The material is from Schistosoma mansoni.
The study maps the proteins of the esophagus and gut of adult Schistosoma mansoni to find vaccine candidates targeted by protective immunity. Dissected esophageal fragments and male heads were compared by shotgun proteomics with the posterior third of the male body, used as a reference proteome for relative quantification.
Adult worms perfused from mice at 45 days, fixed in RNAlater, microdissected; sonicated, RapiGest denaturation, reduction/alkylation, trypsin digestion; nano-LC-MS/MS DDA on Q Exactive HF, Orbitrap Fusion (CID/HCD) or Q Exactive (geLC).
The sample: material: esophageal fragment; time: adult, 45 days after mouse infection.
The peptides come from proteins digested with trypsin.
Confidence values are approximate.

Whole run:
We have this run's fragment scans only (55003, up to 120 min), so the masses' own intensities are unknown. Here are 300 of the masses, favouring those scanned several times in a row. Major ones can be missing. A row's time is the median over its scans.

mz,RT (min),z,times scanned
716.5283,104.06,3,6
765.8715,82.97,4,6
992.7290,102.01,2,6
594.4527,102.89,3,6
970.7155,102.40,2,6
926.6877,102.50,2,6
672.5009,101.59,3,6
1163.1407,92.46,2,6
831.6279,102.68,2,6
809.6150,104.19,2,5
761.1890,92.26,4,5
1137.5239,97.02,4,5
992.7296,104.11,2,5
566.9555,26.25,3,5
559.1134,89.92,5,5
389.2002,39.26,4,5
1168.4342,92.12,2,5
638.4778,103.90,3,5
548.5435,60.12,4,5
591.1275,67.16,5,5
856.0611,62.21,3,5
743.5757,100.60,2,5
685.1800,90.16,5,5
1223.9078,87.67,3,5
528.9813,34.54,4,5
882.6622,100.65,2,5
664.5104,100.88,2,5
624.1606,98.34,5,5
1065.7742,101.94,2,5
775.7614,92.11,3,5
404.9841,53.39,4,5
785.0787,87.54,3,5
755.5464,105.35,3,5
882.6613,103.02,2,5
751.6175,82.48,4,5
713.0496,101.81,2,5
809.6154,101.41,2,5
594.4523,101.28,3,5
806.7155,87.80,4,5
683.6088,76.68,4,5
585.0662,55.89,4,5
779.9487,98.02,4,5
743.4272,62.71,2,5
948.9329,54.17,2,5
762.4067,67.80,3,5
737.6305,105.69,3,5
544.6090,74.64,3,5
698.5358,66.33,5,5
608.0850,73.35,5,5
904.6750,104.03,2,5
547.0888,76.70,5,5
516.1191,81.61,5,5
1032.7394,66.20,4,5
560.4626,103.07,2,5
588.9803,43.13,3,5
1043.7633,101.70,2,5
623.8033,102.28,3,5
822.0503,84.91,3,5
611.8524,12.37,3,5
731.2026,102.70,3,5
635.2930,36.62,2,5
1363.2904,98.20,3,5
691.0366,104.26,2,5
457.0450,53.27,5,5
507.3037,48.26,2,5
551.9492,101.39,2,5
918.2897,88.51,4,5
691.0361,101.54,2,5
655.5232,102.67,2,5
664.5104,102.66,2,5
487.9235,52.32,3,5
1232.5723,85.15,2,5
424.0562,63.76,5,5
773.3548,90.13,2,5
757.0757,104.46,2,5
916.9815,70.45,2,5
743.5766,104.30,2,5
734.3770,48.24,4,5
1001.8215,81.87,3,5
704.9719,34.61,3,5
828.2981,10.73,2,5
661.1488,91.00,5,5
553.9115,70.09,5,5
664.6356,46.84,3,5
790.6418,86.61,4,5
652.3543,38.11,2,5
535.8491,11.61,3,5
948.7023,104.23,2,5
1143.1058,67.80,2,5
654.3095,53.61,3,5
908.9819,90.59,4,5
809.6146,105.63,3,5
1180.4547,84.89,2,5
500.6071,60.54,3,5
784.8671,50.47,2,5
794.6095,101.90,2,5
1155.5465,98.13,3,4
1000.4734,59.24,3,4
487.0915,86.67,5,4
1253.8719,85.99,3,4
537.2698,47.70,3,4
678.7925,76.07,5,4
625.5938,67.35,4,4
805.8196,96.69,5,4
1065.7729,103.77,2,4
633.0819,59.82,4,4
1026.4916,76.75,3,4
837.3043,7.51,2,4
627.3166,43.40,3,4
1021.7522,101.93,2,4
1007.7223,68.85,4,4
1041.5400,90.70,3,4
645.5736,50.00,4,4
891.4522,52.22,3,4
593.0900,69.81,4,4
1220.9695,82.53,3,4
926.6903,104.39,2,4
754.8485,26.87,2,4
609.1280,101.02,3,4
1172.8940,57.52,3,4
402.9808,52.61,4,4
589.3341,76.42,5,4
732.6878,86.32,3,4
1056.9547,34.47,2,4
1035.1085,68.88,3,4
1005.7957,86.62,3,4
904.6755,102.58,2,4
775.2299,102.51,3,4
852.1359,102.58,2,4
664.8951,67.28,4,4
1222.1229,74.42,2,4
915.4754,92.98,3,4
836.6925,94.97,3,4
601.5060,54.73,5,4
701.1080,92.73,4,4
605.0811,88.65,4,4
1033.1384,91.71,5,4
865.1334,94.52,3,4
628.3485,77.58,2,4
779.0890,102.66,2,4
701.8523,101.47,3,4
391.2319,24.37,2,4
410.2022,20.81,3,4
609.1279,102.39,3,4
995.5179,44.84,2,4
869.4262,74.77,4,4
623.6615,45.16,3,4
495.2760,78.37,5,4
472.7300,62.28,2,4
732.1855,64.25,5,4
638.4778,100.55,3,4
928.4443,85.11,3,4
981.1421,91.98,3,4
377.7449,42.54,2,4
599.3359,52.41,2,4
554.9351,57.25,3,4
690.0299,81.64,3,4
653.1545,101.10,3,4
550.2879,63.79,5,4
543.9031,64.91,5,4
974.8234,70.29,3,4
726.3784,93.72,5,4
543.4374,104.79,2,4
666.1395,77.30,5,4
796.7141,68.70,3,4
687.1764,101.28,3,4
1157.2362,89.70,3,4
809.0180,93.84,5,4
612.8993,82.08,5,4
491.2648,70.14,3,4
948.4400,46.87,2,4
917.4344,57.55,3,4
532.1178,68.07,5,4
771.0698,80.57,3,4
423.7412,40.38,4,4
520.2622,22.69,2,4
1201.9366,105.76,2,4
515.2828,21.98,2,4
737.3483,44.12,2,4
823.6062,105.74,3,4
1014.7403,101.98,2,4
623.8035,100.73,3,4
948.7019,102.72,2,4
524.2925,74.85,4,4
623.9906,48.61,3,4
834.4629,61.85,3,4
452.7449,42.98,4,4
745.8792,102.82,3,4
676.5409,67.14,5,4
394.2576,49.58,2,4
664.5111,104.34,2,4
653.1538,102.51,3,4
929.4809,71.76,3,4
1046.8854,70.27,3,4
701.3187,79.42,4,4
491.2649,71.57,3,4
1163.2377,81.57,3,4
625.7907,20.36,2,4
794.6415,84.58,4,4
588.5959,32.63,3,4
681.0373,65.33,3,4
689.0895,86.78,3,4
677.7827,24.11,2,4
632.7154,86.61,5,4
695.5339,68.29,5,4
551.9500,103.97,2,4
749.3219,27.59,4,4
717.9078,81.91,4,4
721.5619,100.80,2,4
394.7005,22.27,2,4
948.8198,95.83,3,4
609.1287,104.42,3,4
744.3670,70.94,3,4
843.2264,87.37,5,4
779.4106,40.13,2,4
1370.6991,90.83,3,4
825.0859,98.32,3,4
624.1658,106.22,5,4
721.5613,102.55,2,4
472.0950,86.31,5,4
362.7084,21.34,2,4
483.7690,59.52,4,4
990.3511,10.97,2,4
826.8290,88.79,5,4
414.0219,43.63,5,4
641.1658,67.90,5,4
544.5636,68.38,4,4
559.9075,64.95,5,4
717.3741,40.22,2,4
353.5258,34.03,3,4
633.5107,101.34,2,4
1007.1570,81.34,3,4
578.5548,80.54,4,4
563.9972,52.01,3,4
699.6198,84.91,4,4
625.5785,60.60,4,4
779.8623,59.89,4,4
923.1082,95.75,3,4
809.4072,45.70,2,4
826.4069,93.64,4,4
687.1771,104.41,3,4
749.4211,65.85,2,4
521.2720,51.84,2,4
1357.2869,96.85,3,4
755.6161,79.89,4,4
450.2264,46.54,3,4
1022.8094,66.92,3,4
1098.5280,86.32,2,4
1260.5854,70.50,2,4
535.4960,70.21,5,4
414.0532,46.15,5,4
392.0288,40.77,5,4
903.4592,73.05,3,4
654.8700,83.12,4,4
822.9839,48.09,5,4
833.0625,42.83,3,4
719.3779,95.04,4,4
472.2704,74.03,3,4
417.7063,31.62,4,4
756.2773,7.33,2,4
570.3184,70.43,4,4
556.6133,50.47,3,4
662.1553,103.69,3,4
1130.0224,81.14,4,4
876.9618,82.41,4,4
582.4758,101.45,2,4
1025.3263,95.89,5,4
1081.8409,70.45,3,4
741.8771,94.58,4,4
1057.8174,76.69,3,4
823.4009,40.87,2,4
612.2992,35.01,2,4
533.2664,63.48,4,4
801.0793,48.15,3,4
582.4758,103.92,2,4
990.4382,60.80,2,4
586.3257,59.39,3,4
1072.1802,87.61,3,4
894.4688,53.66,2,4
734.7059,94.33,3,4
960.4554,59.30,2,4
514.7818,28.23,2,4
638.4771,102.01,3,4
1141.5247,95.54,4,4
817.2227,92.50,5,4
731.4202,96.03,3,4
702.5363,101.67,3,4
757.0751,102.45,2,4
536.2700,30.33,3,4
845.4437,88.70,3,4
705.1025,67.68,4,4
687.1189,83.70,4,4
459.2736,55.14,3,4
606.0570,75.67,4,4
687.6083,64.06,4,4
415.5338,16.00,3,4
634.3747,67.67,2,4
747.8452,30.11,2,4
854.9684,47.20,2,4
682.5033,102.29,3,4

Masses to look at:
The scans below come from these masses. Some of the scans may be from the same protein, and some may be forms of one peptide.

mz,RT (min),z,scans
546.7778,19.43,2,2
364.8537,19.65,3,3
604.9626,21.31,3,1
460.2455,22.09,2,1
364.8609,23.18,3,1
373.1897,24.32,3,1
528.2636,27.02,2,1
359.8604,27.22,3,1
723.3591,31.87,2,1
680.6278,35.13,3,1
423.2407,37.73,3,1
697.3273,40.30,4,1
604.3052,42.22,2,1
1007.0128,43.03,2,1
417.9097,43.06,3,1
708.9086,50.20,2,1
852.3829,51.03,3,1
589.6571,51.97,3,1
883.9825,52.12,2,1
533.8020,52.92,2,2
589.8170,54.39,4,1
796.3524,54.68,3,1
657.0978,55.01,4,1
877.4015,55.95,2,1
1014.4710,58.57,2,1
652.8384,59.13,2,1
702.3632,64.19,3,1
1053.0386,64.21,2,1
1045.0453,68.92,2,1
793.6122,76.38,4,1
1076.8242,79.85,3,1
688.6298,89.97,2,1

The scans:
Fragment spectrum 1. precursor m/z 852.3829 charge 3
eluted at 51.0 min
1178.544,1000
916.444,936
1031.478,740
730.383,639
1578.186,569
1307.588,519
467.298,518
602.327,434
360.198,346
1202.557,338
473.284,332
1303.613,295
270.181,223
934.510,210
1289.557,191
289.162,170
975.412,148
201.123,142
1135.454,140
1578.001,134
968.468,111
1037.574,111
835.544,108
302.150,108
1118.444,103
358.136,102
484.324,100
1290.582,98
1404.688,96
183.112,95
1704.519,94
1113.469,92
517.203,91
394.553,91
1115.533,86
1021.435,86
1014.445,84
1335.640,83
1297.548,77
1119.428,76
Possible sequences: {"LSGNYENNENIEFDGEQELANR": "firm, 99%"}
Fragment matches: b2-H2O+ = 183.11, b2+ = 201.12, y2+ = 289.16, int ENN = 358.14, y3+ = 360.20, y4+ = 473.28, y5+ = 602.33, y6+ = 730.38, y8+ = 916.44, y9-NH3+ = 1014.45, b9+ = 1021.44, y9+ = 1031.48, b10-NH3+ = 1118.44, b10+ = 1135.45, y10+ = 1178.54, y11+ = 1307.59

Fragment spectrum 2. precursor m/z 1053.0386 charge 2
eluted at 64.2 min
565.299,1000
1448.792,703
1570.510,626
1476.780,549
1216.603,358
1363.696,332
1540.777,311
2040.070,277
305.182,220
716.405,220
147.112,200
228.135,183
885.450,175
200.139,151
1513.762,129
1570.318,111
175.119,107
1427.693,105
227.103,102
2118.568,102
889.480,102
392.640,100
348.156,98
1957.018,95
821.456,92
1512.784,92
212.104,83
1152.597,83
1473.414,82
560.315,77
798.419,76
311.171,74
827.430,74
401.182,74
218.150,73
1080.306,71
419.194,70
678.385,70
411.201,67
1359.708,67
Possible sequences: {"(ac)-M(ox)ERPLLSPFSPNLPYSAK": "good, 90%"}
Fragment matches: y1+ = 147.11, y2-H2O+ = 200.14, y2+ = 218.15, y3+ = 305.18, int PYS = 348.16, b3-CH4SO+ = 411.20, int SPFS = 419.19, y5+ = 565.30, y6+ = 678.39, b6+ = 798.42, b7-CH4SO+ = 821.46, b7+ = 885.45, y8+ = 889.48, b10+ = 1216.60, b12-CH4SO+ = 1363.70, b12+ = 1427.69, b13-CH4SO+ = 1476.78, a13+ = 1512.78, b13+ = 1540.78

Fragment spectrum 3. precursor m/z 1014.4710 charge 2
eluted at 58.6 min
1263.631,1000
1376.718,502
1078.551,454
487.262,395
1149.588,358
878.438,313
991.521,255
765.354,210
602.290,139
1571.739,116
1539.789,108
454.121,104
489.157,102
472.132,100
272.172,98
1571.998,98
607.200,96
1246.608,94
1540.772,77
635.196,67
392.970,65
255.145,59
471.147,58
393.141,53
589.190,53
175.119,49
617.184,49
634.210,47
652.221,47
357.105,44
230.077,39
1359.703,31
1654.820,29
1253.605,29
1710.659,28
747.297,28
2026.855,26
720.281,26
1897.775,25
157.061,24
Possible sequences: {"SGDNDYINASLLYDTNPR": "firm, 99%"}
Fragment matches: y1+ = 175.12, int DN = 230.08, y2-NH3+ = 255.15, y2+ = 272.17, b4-NH3+ = 357.11, int NDY = 393.14, b5-H2O+ = 471.15, b5-NH3+ = 472.13, y4+ = 487.26, b5+ = 489.16, y5+ = 602.29, b6-H2O+ = 634.21, b6-NH3+ = 635.20, b6+ = 652.22, b7-H2O+ = 747.30, y6+ = 765.35, y7+ = 878.44, y8+ = 991.52, y9+ = 1078.55, y10+ = 1149.59, y11-NH3+ = 1246.61, y11+ = 1263.63, y12+ = 1376.72, y13+ = 1539.79, y14+ = 1654.82

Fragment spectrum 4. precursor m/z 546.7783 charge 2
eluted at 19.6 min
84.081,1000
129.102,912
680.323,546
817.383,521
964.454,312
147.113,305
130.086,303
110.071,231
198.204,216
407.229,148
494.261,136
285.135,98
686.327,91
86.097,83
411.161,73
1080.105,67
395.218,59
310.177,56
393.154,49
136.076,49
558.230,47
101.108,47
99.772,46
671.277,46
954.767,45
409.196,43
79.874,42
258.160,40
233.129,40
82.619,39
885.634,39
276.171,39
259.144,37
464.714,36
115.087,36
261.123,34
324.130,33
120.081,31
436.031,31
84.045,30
Possible sequences: {"KFHGESPYK": "firm, 99%"}
Fragment matches: imm. E-H2O = 84.05, imm. K-NH3 = 84.08, a1+ = 101.11, imm. H = 110.07, imm. F = 120.08, y1-H2O+ = 129.10, y1-NH3+ = 130.09, imm. Y = 136.08, y1+ = 147.11, int PY-CO = 233.13, b2-H2O+ = 258.16, b2-NH3+ = 259.14, int PY = 261.12, b2+ = 276.17, int FH = 285.14, y2+ = 310.18, int HGE = 324.13, b3-H2O+ = 395.22, y3+ = 407.23, y7++ = 409.20, int HGES = 411.16, y4+ = 494.26, y6+ = 680.32, b6+ = 686.33, y7+ = 817.38, y8+ = 964.45

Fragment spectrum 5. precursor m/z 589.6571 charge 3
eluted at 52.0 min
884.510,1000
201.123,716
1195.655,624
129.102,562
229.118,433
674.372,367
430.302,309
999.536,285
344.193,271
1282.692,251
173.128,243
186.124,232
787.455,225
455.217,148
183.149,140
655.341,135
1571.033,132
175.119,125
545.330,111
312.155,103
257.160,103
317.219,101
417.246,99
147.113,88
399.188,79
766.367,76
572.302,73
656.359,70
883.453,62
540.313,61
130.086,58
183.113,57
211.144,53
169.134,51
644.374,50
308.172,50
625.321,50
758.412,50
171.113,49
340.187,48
Possible sequences: {"VEAGKSPVDPIEDLGLK": "firm, 99%"}
Fragment matches: y1-H2O+ = 129.10, y1-NH3+ = 130.09, y1+ = 147.11, int LG = 171.11, int PI-CO = 183.15, int GK = 186.12, a2+ = 201.12, int PI = 211.14, b2+ = 229.12, int AGK = 257.16, int PVD = 312.16, y3+ = 317.22, int PIE = 340.19, int AGKS = 344.19, int SPVD = 399.19, y4+ = 430.30, int DPIE = 455.22, y5+ = 545.33, b6+ = 572.30, int PIEDLG = 625.32, y6-H2O+ = 656.36, y6+ = 674.37, y7+ = 787.46, b9+ = 883.45, y8+ = 884.51, y9+ = 999.54, y11+ = 1195.66, y12+ = 1282.69

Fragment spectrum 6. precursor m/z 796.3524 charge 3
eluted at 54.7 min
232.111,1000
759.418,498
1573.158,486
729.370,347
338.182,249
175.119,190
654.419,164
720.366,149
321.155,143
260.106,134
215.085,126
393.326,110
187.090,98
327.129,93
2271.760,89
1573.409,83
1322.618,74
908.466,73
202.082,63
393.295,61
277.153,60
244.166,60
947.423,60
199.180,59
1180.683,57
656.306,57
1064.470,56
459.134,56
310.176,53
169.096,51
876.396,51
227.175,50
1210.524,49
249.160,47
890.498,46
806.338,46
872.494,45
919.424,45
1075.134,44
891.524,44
Possible sequences: {"C(cam)VPDNVQDHLFDAGYSQMYK": "good, 90%"}
Fragment matches: a2+ = 232.11, b2+ = 260.11, y2+ = 310.18, int PDN = 327.13, y5+ = 656.31, y7+ = 876.40, y8+ = 947.42, y18++ = 1064.47, y11+ = 1322.62

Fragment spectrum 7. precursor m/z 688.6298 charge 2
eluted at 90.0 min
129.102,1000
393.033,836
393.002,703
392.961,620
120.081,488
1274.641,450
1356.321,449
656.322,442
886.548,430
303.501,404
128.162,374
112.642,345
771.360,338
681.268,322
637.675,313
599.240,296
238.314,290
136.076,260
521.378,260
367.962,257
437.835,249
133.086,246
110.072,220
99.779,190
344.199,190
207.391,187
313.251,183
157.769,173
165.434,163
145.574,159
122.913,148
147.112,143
Possible sequences: no confident match

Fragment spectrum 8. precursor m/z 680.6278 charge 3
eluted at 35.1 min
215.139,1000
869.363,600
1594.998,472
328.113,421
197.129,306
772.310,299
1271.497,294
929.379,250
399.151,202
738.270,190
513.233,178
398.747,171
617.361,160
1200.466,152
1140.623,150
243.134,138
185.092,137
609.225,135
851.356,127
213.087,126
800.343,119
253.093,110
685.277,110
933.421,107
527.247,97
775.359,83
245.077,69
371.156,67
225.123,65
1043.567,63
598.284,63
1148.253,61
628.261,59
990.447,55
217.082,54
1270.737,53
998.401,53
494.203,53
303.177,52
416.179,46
Possible sequences: {"ELPDDAKASDEPSGDHDEL": "firm, 99%"}
Fragment matches: int PS = 185.09, int PD = 213.09, a2+ = 215.14, int DE-CO = 217.08, b2-H2O+ = 225.12, b2+ = 243.13, int DE = 245.08, int DH = 253.09, int PDD = 328.11, int EPSG = 371.16, int PDDA = 399.15, y4+ = 513.23, int PDDAK = 527.25, int PDDAKA = 598.28, int PSGDHD = 609.23, y5+ = 628.26, y6+ = 685.28, y7+ = 772.31, y8-H2O+ = 851.36, y8+ = 869.36, y9+ = 998.40, y11+ = 1200.47, y12+ = 1271.50

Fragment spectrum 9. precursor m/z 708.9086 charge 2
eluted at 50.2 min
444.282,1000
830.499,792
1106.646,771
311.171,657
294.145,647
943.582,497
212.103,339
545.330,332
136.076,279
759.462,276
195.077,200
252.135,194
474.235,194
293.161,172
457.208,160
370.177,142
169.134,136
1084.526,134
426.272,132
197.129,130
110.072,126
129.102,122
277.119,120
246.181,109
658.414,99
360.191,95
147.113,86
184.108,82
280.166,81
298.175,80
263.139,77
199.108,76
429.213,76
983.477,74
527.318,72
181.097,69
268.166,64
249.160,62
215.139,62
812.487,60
Possible sequences: {"NPVYIATITPTVK": "firm, 99%"}
Fragment matches: y1-H2O+ = 129.10, imm. Y = 136.08, y1+ = 147.11, int PV-CO = 169.13, int TP-H2O = 181.10, a2+ = 184.11, b2-NH3+ = 195.08, int PV = 197.13, int TP = 199.11, b2+ = 212.10, int TI = 215.14, y2+ = 246.18, int VY = 263.14, int PTV-H2O = 280.17, b3-H2O+ = 293.16, b3-NH3+ = 294.15, int PTV = 298.18, b3+ = 311.17, int PVY = 360.19, y4-H2O+ = 426.27, y4+ = 444.28, b4-NH3+ = 457.21, b4+ = 474.24, y5-H2O+ = 527.32, y5+ = 545.33, y6+ = 658.41, y7+ = 759.46, y8-H2O+ = 812.49, y8+ = 830.50, y9+ = 943.58, y10+ = 1106.65

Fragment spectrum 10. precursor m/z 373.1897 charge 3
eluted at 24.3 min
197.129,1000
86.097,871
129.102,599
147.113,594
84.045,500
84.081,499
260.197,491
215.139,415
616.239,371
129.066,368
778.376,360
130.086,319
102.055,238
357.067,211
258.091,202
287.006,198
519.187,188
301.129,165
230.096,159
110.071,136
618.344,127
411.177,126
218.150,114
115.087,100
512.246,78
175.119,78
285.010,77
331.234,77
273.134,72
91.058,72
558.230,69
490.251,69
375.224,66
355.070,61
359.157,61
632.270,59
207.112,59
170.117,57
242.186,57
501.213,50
Possible sequences: {"EIPC(cam)KDDLK": "firm, 99%"}
Fragment matches: imm. E-H2O = 84.05, imm. K-NH3 = 84.08, imm. L/I = 86.10, a1+ = 102.06, y1-H2O+ = 129.10, y1-NH3+ = 130.09, y1+ = 147.11, a2+ = 215.14, y2-H2O+ = 242.19, y2+ = 260.20, int KDD = 359.16, y3+ = 375.22, y4+ = 490.25, int PC(cam)KD = 501.21, int C(cam)KDD = 519.19, int PC(cam)KDD = 616.24, y5+ = 618.34, y6+ = 778.38

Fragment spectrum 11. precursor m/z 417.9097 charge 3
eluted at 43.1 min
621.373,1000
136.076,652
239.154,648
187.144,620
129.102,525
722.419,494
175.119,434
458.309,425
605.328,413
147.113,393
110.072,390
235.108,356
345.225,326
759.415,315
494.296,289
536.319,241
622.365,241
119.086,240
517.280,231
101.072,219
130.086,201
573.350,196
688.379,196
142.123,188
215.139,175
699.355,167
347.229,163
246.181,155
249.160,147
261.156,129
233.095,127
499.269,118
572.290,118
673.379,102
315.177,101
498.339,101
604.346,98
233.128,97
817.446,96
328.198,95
Possible sequences: {"GKTMVLQFTVK": "firm, 99%"}
Fragment matches: imm. Q = 101.07, y1-H2O+ = 129.10, y1-NH3+ = 130.09, y1+ = 147.11, y2+ = 246.18, y3+ = 347.23, y4+ = 494.30, b5-H2O+ = 499.27, b5+ = 517.28, y5-H2O+ = 604.35, y5-NH3+ = 605.33

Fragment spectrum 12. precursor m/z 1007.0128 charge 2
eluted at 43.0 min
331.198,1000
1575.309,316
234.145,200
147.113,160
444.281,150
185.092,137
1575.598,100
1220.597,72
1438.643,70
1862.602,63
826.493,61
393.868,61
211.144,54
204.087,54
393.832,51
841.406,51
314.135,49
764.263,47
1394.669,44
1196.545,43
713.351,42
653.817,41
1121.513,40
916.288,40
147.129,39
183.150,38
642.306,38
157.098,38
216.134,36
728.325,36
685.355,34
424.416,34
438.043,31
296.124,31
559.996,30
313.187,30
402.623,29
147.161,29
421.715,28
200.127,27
Possible sequences: {"LPSESQAQQQEETIIPSK": "good, 90%"}
Fragment matches: y1+ = 147.11, int PS-CO = 157.10, a2+ = 183.15, int PS = 185.09, b2+ = 211.14, y2-H2O+ = 216.13, y2+ = 234.15, int PSE-H2O = 296.12, y3-H2O+ = 313.19, int PSE = 314.14, y3+ = 331.20, y4+ = 444.28, b6+ = 642.31, a7+ = 685.36, b7+ = 713.35, b8+ = 841.41, b13-H2O+ = 1438.64

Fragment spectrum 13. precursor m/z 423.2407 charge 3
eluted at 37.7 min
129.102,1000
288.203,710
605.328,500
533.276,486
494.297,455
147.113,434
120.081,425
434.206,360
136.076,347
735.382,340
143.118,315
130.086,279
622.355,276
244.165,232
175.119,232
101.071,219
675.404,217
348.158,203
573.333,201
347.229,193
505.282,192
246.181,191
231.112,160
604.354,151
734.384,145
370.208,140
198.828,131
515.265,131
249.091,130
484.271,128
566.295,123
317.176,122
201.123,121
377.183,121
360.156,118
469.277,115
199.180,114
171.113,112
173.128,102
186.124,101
Relative to scan 11, the neutral mass is about 15.99 Da heavier. Shared peaks include scan 11's y1+, y2+, y3+ and y4+. Moved by the same mass: scan 11's b5+ to 533.28.
Possible sequences: {"GKTM(ox)VLQFTVK": "firm, 99%"}
Fragment matches: imm. Q = 101.07, imm. F = 120.08, y1-H2O+ = 129.10, y1-NH3+ = 130.09, y1+ = 147.11, b2+ = 186.12, y2+ = 246.18, y3+ = 347.23, int TM(ox)V = 348.16, b4-CH4SO+ = 370.21, int KTM(ox) = 377.18, b4+ = 434.21, b5-CH4SO+ = 469.28, y4+ = 494.30, a5+ = 505.28, b5-H2O+ = 515.27, b5+ = 533.28, y5-NH3+ = 605.33, y5+ = 622.36

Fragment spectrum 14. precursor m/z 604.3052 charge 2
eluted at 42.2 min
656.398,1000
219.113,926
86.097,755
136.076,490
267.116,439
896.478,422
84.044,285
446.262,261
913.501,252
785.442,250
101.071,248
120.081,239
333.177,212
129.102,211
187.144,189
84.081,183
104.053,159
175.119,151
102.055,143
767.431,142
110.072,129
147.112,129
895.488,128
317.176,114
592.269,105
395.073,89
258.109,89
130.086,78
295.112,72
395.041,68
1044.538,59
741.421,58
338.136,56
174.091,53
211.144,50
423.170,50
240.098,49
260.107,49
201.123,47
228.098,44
Possible sequences: {"YMQEPLLGEK": "firm, 99%"}
Fragment matches: imm. E-H2O = 84.04, imm. K-NH3 = 84.08, imm. L/I = 86.10, imm. Q = 101.07, imm. E = 102.06, imm. M = 104.05, y1-H2O+ = 129.10, y1-NH3+ = 130.09, imm. Y = 136.08, y1+ = 147.11, int PL = 211.14, int QE-H2O = 240.10, int QE = 258.11, int MQ = 260.11, a2+ = 267.12, b2+ = 295.11, y3+ = 333.18, b3+ = 423.17, y4+ = 446.26, y6+ = 656.40, y7-H2O+ = 767.43, y7+ = 785.44, y8-H2O+ = 895.49, y8-NH3+ = 896.48, y8+ = 913.50, y9+ = 1044.54

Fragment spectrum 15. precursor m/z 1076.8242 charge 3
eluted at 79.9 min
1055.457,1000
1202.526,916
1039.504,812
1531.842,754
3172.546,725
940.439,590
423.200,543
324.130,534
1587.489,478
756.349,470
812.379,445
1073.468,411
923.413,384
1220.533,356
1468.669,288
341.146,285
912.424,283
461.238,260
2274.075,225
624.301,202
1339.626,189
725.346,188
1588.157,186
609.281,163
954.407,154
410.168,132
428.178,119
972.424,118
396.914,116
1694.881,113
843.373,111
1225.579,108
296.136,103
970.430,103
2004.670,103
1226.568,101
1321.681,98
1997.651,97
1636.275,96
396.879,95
Possible sequences: {"GHEVWFSETFPNESIENWVQSTYNAEK": "firm, 99%"}
Fragment matches: a3+ = 296.14, b3+ = 324.13, int PNE = 341.15, b4+ = 423.20, int PNES = 428.18, y4+ = 461.24, b5+ = 609.28, y5+ = 624.30, y6+ = 725.35, b6+ = 756.35, y7+ = 812.38, b7+ = 843.37, y8-NH3+ = 923.41, y8+ = 940.44, b8-H2O+ = 954.41, b8+ = 972.42, y9+ = 1039.50, b9-H2O+ = 1055.46, b9+ = 1073.47, b10-H2O+ = 1202.53, b10+ = 1220.53, y10+ = 1225.58, y11+ = 1339.63, y12+ = 1468.67

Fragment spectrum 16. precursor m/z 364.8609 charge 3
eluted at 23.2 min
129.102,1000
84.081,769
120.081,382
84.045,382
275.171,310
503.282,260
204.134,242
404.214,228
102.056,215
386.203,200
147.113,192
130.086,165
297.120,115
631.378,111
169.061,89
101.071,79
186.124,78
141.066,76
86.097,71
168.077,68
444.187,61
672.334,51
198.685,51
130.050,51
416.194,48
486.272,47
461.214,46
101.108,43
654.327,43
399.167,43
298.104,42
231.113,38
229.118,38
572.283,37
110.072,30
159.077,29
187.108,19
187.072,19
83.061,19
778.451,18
Possible sequences: {"QGEFKVEAGK": "firm, 99%"}
Fragment matches: imm. E-H2O = 84.05, imm. K-NH3 = 84.08, a1+ = 101.07, imm. K = 101.11, imm. E = 102.06, imm. F = 120.08, y1-H2O+ = 129.10, y1-NH3+ = 130.09, y1+ = 147.11, int GE-CO = 159.08, b2-H2O+ = 168.08, b2-NH3+ = 169.06, y2-H2O+ = 186.12, int GE = 187.07, y2-NH3+ = 187.11, y2+ = 204.13, int VE = 229.12, y3+ = 275.17, b3-H2O+ = 297.12, b3-NH3+ = 298.10, y4-H2O+ = 386.20, y4+ = 404.21, b4-H2O+ = 444.19, y5+ = 503.28, b5-H2O+ = 572.28, y6+ = 631.38, b6-NH3+ = 672.33, y7+ = 778.45

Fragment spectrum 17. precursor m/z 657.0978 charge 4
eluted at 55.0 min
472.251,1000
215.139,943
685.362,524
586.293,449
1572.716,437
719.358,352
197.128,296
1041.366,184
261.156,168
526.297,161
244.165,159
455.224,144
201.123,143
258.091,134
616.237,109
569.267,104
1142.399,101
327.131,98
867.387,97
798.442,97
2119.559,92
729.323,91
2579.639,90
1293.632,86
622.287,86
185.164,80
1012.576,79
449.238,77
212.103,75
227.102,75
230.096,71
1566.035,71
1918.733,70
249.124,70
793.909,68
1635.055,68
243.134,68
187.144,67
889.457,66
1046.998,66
Possible sequences: {"EIPC(cam)KDDLKTHLYTLIVNPNNK": "good, 90%"}
Fragment matches: int NP = 212.10, a2+ = 215.14, int PC(cam)-CO = 230.10, b2+ = 243.13, int PC(cam) = 258.09, y2+ = 261.16, y4-NH3+ = 455.22, y4+ = 472.25, y5-NH3+ = 569.27, y5+ = 586.29, int PC(cam)KDD = 616.24, y6+ = 685.36, int PC(cam)KDDL = 729.32, y7+ = 798.44, y9+ = 1012.58

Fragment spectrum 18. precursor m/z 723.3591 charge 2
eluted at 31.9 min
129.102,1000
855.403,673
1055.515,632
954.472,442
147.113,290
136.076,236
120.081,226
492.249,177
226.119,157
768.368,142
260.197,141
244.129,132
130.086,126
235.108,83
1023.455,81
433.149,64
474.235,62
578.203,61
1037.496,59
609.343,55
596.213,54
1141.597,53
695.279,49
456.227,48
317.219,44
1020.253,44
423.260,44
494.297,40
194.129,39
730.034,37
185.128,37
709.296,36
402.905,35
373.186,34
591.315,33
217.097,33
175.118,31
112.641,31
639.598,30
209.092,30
Possible sequences: {"FDKTVSC(cam)GGAYIK": "firm, 99%"}
Fragment matches: imm. F = 120.08, y1-H2O+ = 129.10, y1-NH3+ = 130.09, imm. Y = 136.08, y1+ = 147.11, a2+ = 235.11, int DK = 244.13, y2+ = 260.20, b3-H2O+ = 373.19, y3+ = 423.26, b4-H2O+ = 474.24, b4+ = 492.25, y4+ = 494.30, b5+ = 591.32, y7+ = 768.37, y8+ = 855.40, y9+ = 954.47, b10+ = 1023.46, y10+ = 1055.52

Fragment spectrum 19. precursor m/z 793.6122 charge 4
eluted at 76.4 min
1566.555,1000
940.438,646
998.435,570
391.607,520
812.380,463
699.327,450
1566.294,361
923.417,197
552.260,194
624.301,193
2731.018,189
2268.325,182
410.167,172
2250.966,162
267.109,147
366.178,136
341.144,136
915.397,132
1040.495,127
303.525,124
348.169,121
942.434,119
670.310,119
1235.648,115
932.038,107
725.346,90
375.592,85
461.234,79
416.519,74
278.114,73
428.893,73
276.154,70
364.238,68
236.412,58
Compared with scan 15, the neutral mass is about 57.03 Da lighter. The peaks in common include that scan's y4+, y5+, y6+, y7+ and y8+. Shifted by that mass: scan 15's b4+ to 366.18 (b3+ here), b5+ to 552.26 (b4+ here), b6+ to 699.33 (b5+ here), b8+ to 915.40 (b7+ here).
Possible sequences: {"HEVWFSETFPNESIENWVQSTYNAEK": "good, 90%"}
Fragment matches: b2+ = 267.11, y2+ = 276.15, int YN = 278.11, int PNE = 341.14, b3-H2O+ = 348.17, b3+ = 366.18, y4+ = 461.23, b4+ = 552.26, y5+ = 624.30, y11++ = 670.31, b5+ = 699.33, y6+ = 725.35, y7+ = 812.38, b7+ = 915.40, y8-NH3+ = 923.42, y8+ = 940.44, b8-H2O+ = 998.44

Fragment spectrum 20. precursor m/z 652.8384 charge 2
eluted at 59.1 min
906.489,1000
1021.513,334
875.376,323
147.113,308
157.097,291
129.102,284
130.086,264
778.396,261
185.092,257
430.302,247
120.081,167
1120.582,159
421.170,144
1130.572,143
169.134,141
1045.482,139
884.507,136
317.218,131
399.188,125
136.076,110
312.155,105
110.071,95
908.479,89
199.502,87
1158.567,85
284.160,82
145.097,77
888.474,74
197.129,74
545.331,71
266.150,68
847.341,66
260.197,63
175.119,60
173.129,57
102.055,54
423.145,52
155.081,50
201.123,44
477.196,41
Compared with scan 5, the neutral mass is about 462.29 Da lighter. Shared peaks include scan 5's y1+, y3+, y4+, y5+ and y8+. Shifted by that mass: scan 5's b9+ to 421.17 (b4+ here).
Possible sequences: {"SPVDPIEDLGLK with a sodium ion in place of a proton (+21.982 Da) (unlocalised)": "good, 90%"}
Fragment matches: imm. E = 102.06, y1-H2O+ = 129.10, y1-NH3+ = 130.09, y1+ = 147.11, a2+ = 157.10, int PV-CO = 169.13, b2+ = 185.09, int PV = 197.13, y2+ = 260.20, b3-H2O+ = 266.15, b3+ = 284.16, y3+ = 317.22, b4+ = 421.17, y4+ = 430.30, int D(na)PIE = 477.20, y5+ = 545.33, b8+ = 875.38, y8+ = 884.51, y9+ = 1021.51, b10+ = 1045.48, y10+ = 1120.58, a11+ = 1130.57, b11+ = 1158.57

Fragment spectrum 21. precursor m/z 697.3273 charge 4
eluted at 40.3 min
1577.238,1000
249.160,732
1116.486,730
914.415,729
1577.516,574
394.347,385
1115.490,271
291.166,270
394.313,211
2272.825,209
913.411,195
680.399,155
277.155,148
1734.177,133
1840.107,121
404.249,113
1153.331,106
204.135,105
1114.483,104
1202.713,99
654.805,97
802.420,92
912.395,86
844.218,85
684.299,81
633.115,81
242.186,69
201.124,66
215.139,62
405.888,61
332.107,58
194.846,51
Possible sequences: {"LTDDSNKDNGDM(ox)ADKLNQDYLLSGK": "tentative, 60%"}
Fragment matches: y2+ = 204.14, b2+ = 215.14, y3+ = 291.17, y4+ = 404.25, y6+ = 680.40

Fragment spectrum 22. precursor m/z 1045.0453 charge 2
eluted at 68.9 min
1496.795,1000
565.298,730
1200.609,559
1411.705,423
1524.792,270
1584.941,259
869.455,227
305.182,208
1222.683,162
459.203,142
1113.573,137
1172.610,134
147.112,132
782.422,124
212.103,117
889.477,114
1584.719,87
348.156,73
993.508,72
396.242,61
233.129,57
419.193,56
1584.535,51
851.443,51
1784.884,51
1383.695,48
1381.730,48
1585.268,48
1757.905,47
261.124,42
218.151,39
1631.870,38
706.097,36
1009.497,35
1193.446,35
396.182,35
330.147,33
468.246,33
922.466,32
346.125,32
Relative to scan 2, the neutral mass is about 15.99 Da lighter. The peaks in common include scan 2's y1+, y2+, y3+, y5+ and y8+. Shifted by that mass: scan 2's b6+ to 782.42, b7+ to 869.46, b10+ to 1200.61, b12+ to 1411.71, b13+ to 1524.79.
Possible sequences: {"(ac)-MERPLLSPFSPNLPYSAK": "firm, 99%"}
Fragment matches: y1+ = 147.11, int PN = 212.10, y2+ = 218.15, int PY-CO = 233.13, int PY = 261.12, y3+ = 305.18, int PYS-H2O = 330.15, int PYS = 348.16, int SPFS = 419.19, b3+ = 459.20, y4+ = 468.25, y5+ = 565.30, b6+ = 782.42, b7-H2O+ = 851.44, b7+ = 869.46, y8+ = 889.48, b9+ = 1113.57, a10+ = 1172.61, b10+ = 1200.61, b12+ = 1411.71, a13+ = 1496.80, b13+ = 1524.79, b15+ = 1784.88

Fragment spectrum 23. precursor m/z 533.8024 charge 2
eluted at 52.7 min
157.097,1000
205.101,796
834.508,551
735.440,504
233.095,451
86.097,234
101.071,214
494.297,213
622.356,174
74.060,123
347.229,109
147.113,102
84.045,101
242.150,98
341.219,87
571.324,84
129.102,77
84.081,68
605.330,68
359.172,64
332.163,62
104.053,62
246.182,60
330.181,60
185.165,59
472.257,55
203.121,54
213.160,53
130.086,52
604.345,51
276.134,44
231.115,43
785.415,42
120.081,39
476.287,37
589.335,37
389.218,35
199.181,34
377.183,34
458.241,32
Relative to scan 11, the neutral mass is about 185.12 Da lighter. Shared peaks include that scan's y1+, y2+, y3+ and y4+. Shifted by that mass: that scan's b5+ to 332.16 (b3+ here).
Possible sequences: {"TMVLQFTVK": "firm, 99%"}
Fragment matches: a1+ = 74.06, imm. Q-NH3 = 84.05, imm. K-NH3 = 84.08, imm. L/I = 86.10, imm. Q = 101.07, imm. M = 104.05, imm. F = 120.08, y1-H2O+ = 129.10, y1-NH3+ = 130.09, y1+ = 147.11, int VL-CO = 185.17, int MV-CO = 203.12, a2+ = 205.10, int VL = 213.16, int MV = 231.12, b2+ = 233.10, int LQ = 242.15, y2+ = 246.18, int QF = 276.13, b3+ = 332.16, int VLQ = 341.22, y3+ = 347.23, int QFT-H2O = 359.17, int QFT = 377.18, int LQF = 389.22, int MVLQ = 472.26, y4-H2O+ = 476.29, y4+ = 494.30, y5-H2O+ = 604.35, y5-NH3+ = 605.33, y5+ = 622.36, y6+ = 735.44, y7+ = 834.51

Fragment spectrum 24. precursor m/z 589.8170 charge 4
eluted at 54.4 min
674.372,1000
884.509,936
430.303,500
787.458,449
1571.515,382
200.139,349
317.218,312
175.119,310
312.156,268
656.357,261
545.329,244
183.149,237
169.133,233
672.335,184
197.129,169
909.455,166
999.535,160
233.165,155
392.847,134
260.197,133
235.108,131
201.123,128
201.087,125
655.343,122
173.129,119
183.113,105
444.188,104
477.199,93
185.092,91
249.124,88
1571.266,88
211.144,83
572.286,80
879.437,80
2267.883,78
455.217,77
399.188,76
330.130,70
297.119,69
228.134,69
Relative to scan 5, this peptide measures about 589.29 Da heavier. The peaks in common include scan 5's y3+, y4+, y5+, y6+, y7+, y8+ and y9+.
Possible sequences: {"QGEFKVEAGKSPVDPIEDLGLK": "good, 90%"}
Fragment matches: int PV-CO = 169.13, int PI-CO = 183.15, int SP = 185.09, int PV = 197.13, int EA = 201.09, int PI = 211.14, y2+ = 260.20, b3-H2O+ = 297.12, int PVD = 312.16, y3+ = 317.22, int SPVD = 399.19, y4+ = 430.30, b4-H2O+ = 444.19, int DPIE = 455.22, y5+ = 545.33, b5-H2O+ = 572.29, y6-H2O+ = 656.36, b6-NH3+ = 672.34, y6+ = 674.37, y7+ = 787.46, y8+ = 884.51, y9+ = 999.54

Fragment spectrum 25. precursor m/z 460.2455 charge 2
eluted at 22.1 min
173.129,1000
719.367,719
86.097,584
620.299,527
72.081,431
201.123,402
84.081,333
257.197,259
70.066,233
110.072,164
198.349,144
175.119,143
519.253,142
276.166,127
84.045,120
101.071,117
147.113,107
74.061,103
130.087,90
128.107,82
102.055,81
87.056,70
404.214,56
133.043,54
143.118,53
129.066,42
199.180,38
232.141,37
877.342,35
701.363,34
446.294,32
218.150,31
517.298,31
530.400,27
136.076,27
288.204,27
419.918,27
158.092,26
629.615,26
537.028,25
Possible sequences: {"SIVTNETR": "firm, 99%"}
Fragment matches: imm. V = 72.08, imm. T = 74.06, imm. E-H2O = 84.05, imm. L/I = 86.10, imm. N = 87.06, imm. E = 102.06, y1-NH3+ = 158.09, a2+ = 173.13, y1+ = 175.12, b2+ = 201.12, y2+ = 276.17, y4+ = 519.25, y5+ = 620.30, y6-H2O+ = 701.36, y6+ = 719.37

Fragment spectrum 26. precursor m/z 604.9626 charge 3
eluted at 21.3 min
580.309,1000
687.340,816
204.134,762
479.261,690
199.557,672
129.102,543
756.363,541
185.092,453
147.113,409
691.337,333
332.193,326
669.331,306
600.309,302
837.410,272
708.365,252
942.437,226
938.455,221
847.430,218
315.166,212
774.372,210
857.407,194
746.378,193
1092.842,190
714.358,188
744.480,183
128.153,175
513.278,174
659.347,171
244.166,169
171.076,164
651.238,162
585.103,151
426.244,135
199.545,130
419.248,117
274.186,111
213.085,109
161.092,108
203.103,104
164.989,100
Possible sequences: {"RPATSSSSTTEQTFQGK": "firm, 99%"}
Fragment matches: y1-H2O+ = 129.10, y1+ = 147.11, int TT-H2O = 185.09, int TT = 203.10, y2+ = 204.13, y3-NH3+ = 315.17, y3+ = 332.19, b4+ = 426.24, y4+ = 479.26, b5+ = 513.28, y5+ = 580.31, b6+ = 600.31, a7+ = 659.35, b7-H2O+ = 669.33, b7+ = 687.34, y6-NH3+ = 691.34, y6+ = 708.37, a8+ = 746.38, b8-H2O+ = 756.36, b8+ = 774.37, y7+ = 837.41, b9-H2O+ = 857.41, y8+ = 938.46

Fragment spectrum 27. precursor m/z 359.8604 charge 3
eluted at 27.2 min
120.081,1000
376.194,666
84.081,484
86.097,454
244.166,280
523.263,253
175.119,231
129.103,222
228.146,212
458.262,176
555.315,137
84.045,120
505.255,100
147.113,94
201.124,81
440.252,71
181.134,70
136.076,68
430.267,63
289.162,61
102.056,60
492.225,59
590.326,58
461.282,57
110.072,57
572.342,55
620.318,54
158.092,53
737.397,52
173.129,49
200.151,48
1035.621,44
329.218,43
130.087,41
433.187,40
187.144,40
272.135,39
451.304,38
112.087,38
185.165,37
Possible sequences: {"KISEPFSNR": "firm, 99%"}
Fragment matches: imm. E-H2O = 84.05, imm. K-NH3 = 84.08, imm. L/I = 86.10, imm. E = 102.06, imm. R-NH3 = 112.09, imm. F = 120.08, y1-NH3+ = 158.09, int IS-CO = 173.13, y1+ = 175.12, int IS = 201.12, y2-NH3+ = 272.14, y2+ = 289.16, b3+ = 329.22, y3+ = 376.19, a4+ = 430.27, b4-H2O+ = 440.25, b4+ = 458.26, y4-H2O+ = 505.26, y4+ = 523.26, b5+ = 555.32, y5+ = 620.32

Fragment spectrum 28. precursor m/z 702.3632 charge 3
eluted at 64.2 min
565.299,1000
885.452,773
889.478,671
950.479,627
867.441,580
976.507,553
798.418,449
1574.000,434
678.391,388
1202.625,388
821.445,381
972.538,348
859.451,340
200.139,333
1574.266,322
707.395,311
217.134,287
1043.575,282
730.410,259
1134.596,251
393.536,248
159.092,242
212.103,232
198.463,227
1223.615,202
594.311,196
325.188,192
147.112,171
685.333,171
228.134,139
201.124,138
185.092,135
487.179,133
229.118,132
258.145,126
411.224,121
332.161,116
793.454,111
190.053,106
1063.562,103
Same neutral mass as scan 2, in a different charge state and at about the same time. Shared peaks include scan 2's b6+, b7+, y1+, y5+ and y8+.
Possible sequences: {"(ac)-M(ox)ERPLLSPFSPNLPYSAK": "firm, 99%"}
Fragment matches: y1+ = 147.11, int SP = 185.09, b1+ = 190.05, y2-H2O+ = 200.14, y2-NH3+ = 201.12, int PN = 212.10, int NL = 228.13, int PNL = 325.19, int SPF = 332.16, y5+ = 565.30, b5+ = 685.33, b6+ = 798.42, b7-H2O+ = 867.44, b7+ = 885.45, y8+ = 889.48, y9+ = 976.51, y11-H2O+ = 1202.63
Probable second peptide in the scan: RHQTALNELALEVENLQK/3 at m/z 702.71, with b5+ = 594.31, b6+ = 707.40, y6+ = 730.41, y7+ = 859.45, b8+ = 950.48, y8+ = 972.54, y9+ = 1043.58, b9+ = 1063.56, b10+ = 1134.60

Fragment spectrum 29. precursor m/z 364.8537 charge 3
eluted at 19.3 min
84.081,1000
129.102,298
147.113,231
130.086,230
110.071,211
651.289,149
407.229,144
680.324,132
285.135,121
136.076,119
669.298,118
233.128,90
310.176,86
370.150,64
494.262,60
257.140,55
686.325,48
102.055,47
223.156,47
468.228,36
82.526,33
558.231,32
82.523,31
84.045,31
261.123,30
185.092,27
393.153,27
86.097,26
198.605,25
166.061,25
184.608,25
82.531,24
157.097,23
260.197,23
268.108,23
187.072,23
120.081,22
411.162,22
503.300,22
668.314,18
The same neutral mass as scan 4, at another charge and at about the same time. Recurring here: scan 4's b6+, y1+, y2+, y3+, y4+ and y6+.
Possible sequences: {"KFHGESPYK": "firm, 99%"}
Fragment matches: imm. E-H2O = 84.05, imm. K-NH3 = 84.08, imm. E = 102.06, imm. H = 110.07, imm. F = 120.08, y1-H2O+ = 129.10, y1-NH3+ = 130.09, imm. Y = 136.08, y1+ = 147.11, b3-NH3++ = 198.61, y2+ = 310.18, y3+ = 407.23, int HGES = 411.16, y4+ = 494.26, b6-H2O+ = 668.31, b6-NH3+ = 669.30, y6+ = 680.32, b6+ = 686.33

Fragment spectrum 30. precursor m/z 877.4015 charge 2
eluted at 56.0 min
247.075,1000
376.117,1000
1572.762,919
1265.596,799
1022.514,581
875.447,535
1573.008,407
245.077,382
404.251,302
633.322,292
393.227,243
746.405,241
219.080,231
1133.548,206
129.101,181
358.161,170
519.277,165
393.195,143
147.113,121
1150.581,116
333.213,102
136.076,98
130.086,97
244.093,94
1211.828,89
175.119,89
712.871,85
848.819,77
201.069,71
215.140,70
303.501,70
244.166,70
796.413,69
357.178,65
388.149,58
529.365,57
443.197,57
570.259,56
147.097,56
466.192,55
Possible sequences: {"MDEIDQFELNDASVK": "firm, 99%"}
Fragment matches: y1-H2O+ = 129.10, y1-NH3+ = 130.09, y1+ = 147.11, a2+ = 219.08, int DQ = 244.09, int DE = 245.08, b2+ = 247.08, y3+ = 333.21, int IDQ = 357.18, int DEI = 358.16, b3+ = 376.12, int NDAS = 388.15, y4+ = 404.25, y5+ = 519.28, y6+ = 633.32, y7+ = 746.41, y8+ = 875.45, y9+ = 1022.51, y10-NH3+ = 1133.55, y10+ = 1150.58, y11+ = 1265.60

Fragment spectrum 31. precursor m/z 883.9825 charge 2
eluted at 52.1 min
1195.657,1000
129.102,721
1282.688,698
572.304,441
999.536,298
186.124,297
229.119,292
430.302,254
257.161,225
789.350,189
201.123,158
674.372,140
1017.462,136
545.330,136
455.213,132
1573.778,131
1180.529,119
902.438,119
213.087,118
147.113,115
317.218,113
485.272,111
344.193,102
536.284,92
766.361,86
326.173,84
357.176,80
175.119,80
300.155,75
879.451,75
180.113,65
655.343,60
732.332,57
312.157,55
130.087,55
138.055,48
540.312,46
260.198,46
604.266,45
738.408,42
Same neutral mass as scan 5, at another charge and at about the same time. The peaks in common include that scan's y1+, y3+, y4+, y5+, y6+, y9+, y11+ and y12+.
Possible sequences: {"VEAGKSPVDPIEDLGLK": "firm, 99%"}
Fragment matches: y1-H2O+ = 129.10, y1-NH3+ = 130.09, y1+ = 147.11, int GK = 186.12, a2+ = 201.12, int DP = 213.09, b2+ = 229.12, int AGK = 257.16, y2+ = 260.20, b3+ = 300.16, int PVD = 312.16, y3+ = 317.22, int DPI = 326.17, int AGKS = 344.19, b4+ = 357.18, y4+ = 430.30, int DPIE = 455.21, b5+ = 485.27, y5+ = 545.33, b6+ = 572.30, y6+ = 674.37, y9+ = 999.54, y11+ = 1195.66, y12+ = 1282.69

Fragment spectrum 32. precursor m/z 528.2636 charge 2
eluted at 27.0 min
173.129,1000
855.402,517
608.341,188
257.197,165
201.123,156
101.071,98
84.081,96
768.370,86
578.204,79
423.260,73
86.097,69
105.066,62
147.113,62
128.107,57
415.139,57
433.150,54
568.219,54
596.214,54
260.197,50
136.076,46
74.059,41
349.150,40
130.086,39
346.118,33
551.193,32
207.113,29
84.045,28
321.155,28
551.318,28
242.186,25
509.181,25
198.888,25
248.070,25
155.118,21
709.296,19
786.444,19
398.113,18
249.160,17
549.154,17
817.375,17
Relative to scan 18, the neutral mass is about 390.19 Da lighter. The peaks in common include scan 18's y1+, y2+, y3+, y7+ and y8+. Moved by the same mass: scan 18's b5+ to 201.12 (b2+ here).
Possible sequences: {"TVSC(cam)GGAYIK": "firm, 99%"}
Fragment matches: a1+ = 74.06, imm. K-NH3 = 84.08, imm. L/I = 86.10, y1-NH3+ = 130.09, imm. Y = 136.08, y1+ = 147.11, a2+ = 173.13, b2+ = 201.12, y2-H2O+ = 242.19, int SC(cam) = 248.07, y2+ = 260.20, int C(cam)GGA = 346.12, int GGAY = 349.15, y3+ = 423.26, y5+ = 551.32, y6+ = 608.34, y7+ = 768.37, y8+ = 855.40

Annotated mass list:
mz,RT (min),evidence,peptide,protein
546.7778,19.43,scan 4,KFHGESPYK,Calreticulin (Q06814)
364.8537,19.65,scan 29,KFHGESPYK,Calreticulin (Q06814)
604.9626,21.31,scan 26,RPATSSSSTTEQTFQGK,Putative signal recognition particle 19 kD protein (G4VIQ2)
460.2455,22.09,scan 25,SIVTNETR,"Putative receptor protein tyrosine phosphatase n,(Ia2) (A0A3Q0KPQ9)"
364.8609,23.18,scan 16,QGEFKVEAGK,Calreticulin (Q06814)
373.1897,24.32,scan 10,EIPC(cam)KDDLK,Calreticulin (Q06814)
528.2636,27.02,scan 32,TVSC(cam)GGAYIK,Calreticulin (Q06814)
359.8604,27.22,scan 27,KISEPFSNR,Calreticulin (Q06814)
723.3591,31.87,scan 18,FDKTVSC(cam)GGAYIK,Calreticulin (Q06814)
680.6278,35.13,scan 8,ELPDDAKASDEPSGDHDEL,a variant or close relative of Calreticulin (Q06814)
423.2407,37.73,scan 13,GKTM(ox)VLQFTVK,Calreticulin (Q06814)
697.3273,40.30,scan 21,LTDDSNKDNGDM(ox)ADKLNQDYLLSGK (uncertain),"Putative receptor protein tyrosine phosphatase n,(Ia2) (A0A3Q0KPQ9), if the peptide is right"
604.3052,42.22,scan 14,YMQEPLLGEK,"Putative receptor protein tyrosine phosphatase n,(Ia2) (A0A3Q0KPQ9)"
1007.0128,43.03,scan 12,LPSESQAQQQEETIIPSK,"Putative receptor protein tyrosine phosphatase n,(Ia2) (A0A3Q0KPQ9)"
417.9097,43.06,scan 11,GKTMVLQFTVK,Calreticulin (Q06814)
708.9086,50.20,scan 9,NPVYIATITPTVK,"Putative receptor protein tyrosine phosphatase n,(Ia2) (A0A3Q0KPQ9)"
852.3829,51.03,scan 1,LSGNYENNENIEFDGEQELANR,"Putative receptor protein tyrosine phosphatase n,(Ia2) (A0A3Q0KPQ9)"
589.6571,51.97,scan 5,VEAGKSPVDPIEDLGLK,Calreticulin (Q06814)
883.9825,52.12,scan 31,VEAGKSPVDPIEDLGLK,Calreticulin (Q06814)
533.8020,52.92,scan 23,TMVLQFTVK,Calreticulin (Q06814)
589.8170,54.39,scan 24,QGEFKVEAGKSPVDPIEDLGLK,Calreticulin (Q06814)
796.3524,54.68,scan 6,C(cam)VPDNVQDHLFDAGYSQMYK,"Putative receptor protein tyrosine phosphatase n,(Ia2) (A0A3Q0KPQ9)"
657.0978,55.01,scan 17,EIPC(cam)KDDLKTHLYTLIVNPNNK,Calreticulin (Q06814)
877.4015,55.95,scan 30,MDEIDQFELNDASVK,"Putative receptor protein tyrosine phosphatase n,(Ia2) (A0A3Q0KPQ9)"
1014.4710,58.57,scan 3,SGDNDYINASLLYDTNPR,"Putative receptor protein tyrosine phosphatase n,(Ia2) (A0A3Q0KPQ9)"
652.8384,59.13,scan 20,SPVDPIEDLGLK + a sodium ion in place of a proton (+21.982 Da) (site open),Calreticulin (Q06814)
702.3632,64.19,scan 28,(ac)-M(ox)ERPLLSPFSPNLPYSAK,Putative signal recognition particle 19 kD protein (G4VIQ2)
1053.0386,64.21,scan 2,(ac)-M(ox)ERPLLSPFSPNLPYSAK,Putative signal recognition particle 19 kD protein (G4VIQ2)
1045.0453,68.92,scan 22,(ac)-MERPLLSPFSPNLPYSAK,Putative signal recognition particle 19 kD protein (G4VIQ2)
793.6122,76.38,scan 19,HEVWFSETFPNESIENWVQSTYNAEK,Calreticulin (Q06814)
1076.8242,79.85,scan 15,GHEVWFSETFPNESIENWVQSTYNAEK,Calreticulin (Q06814)
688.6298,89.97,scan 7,not assigned,-

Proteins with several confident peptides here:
- Scans 1, 3, 6, 9, 12, 14, 25 and 30: 8 peptides of Putative receptor protein tyrosine phosphatase n,(Ia2) (A0A3Q0KPQ9). These scans cover residues 45-64, 205-226, 252-279, 577-607, 636-650 and 686-693 of its 806 residues. Scan 21 may belong here too.
- Scans 2, 22, 26 and 28: 2 peptides of Putative signal recognition particle 19 kD protein (G4VIQ2). These scans cover residues 1-18 and 125-141 of its 148 residues.
- Scans 4, 5, 8, 10, 11, 13, 15, 16, 17, 18, 19, 20, 23, 24, 27, 29, 31 and 32: 15 peptides of Calreticulin (Q06814) or of its close relatives.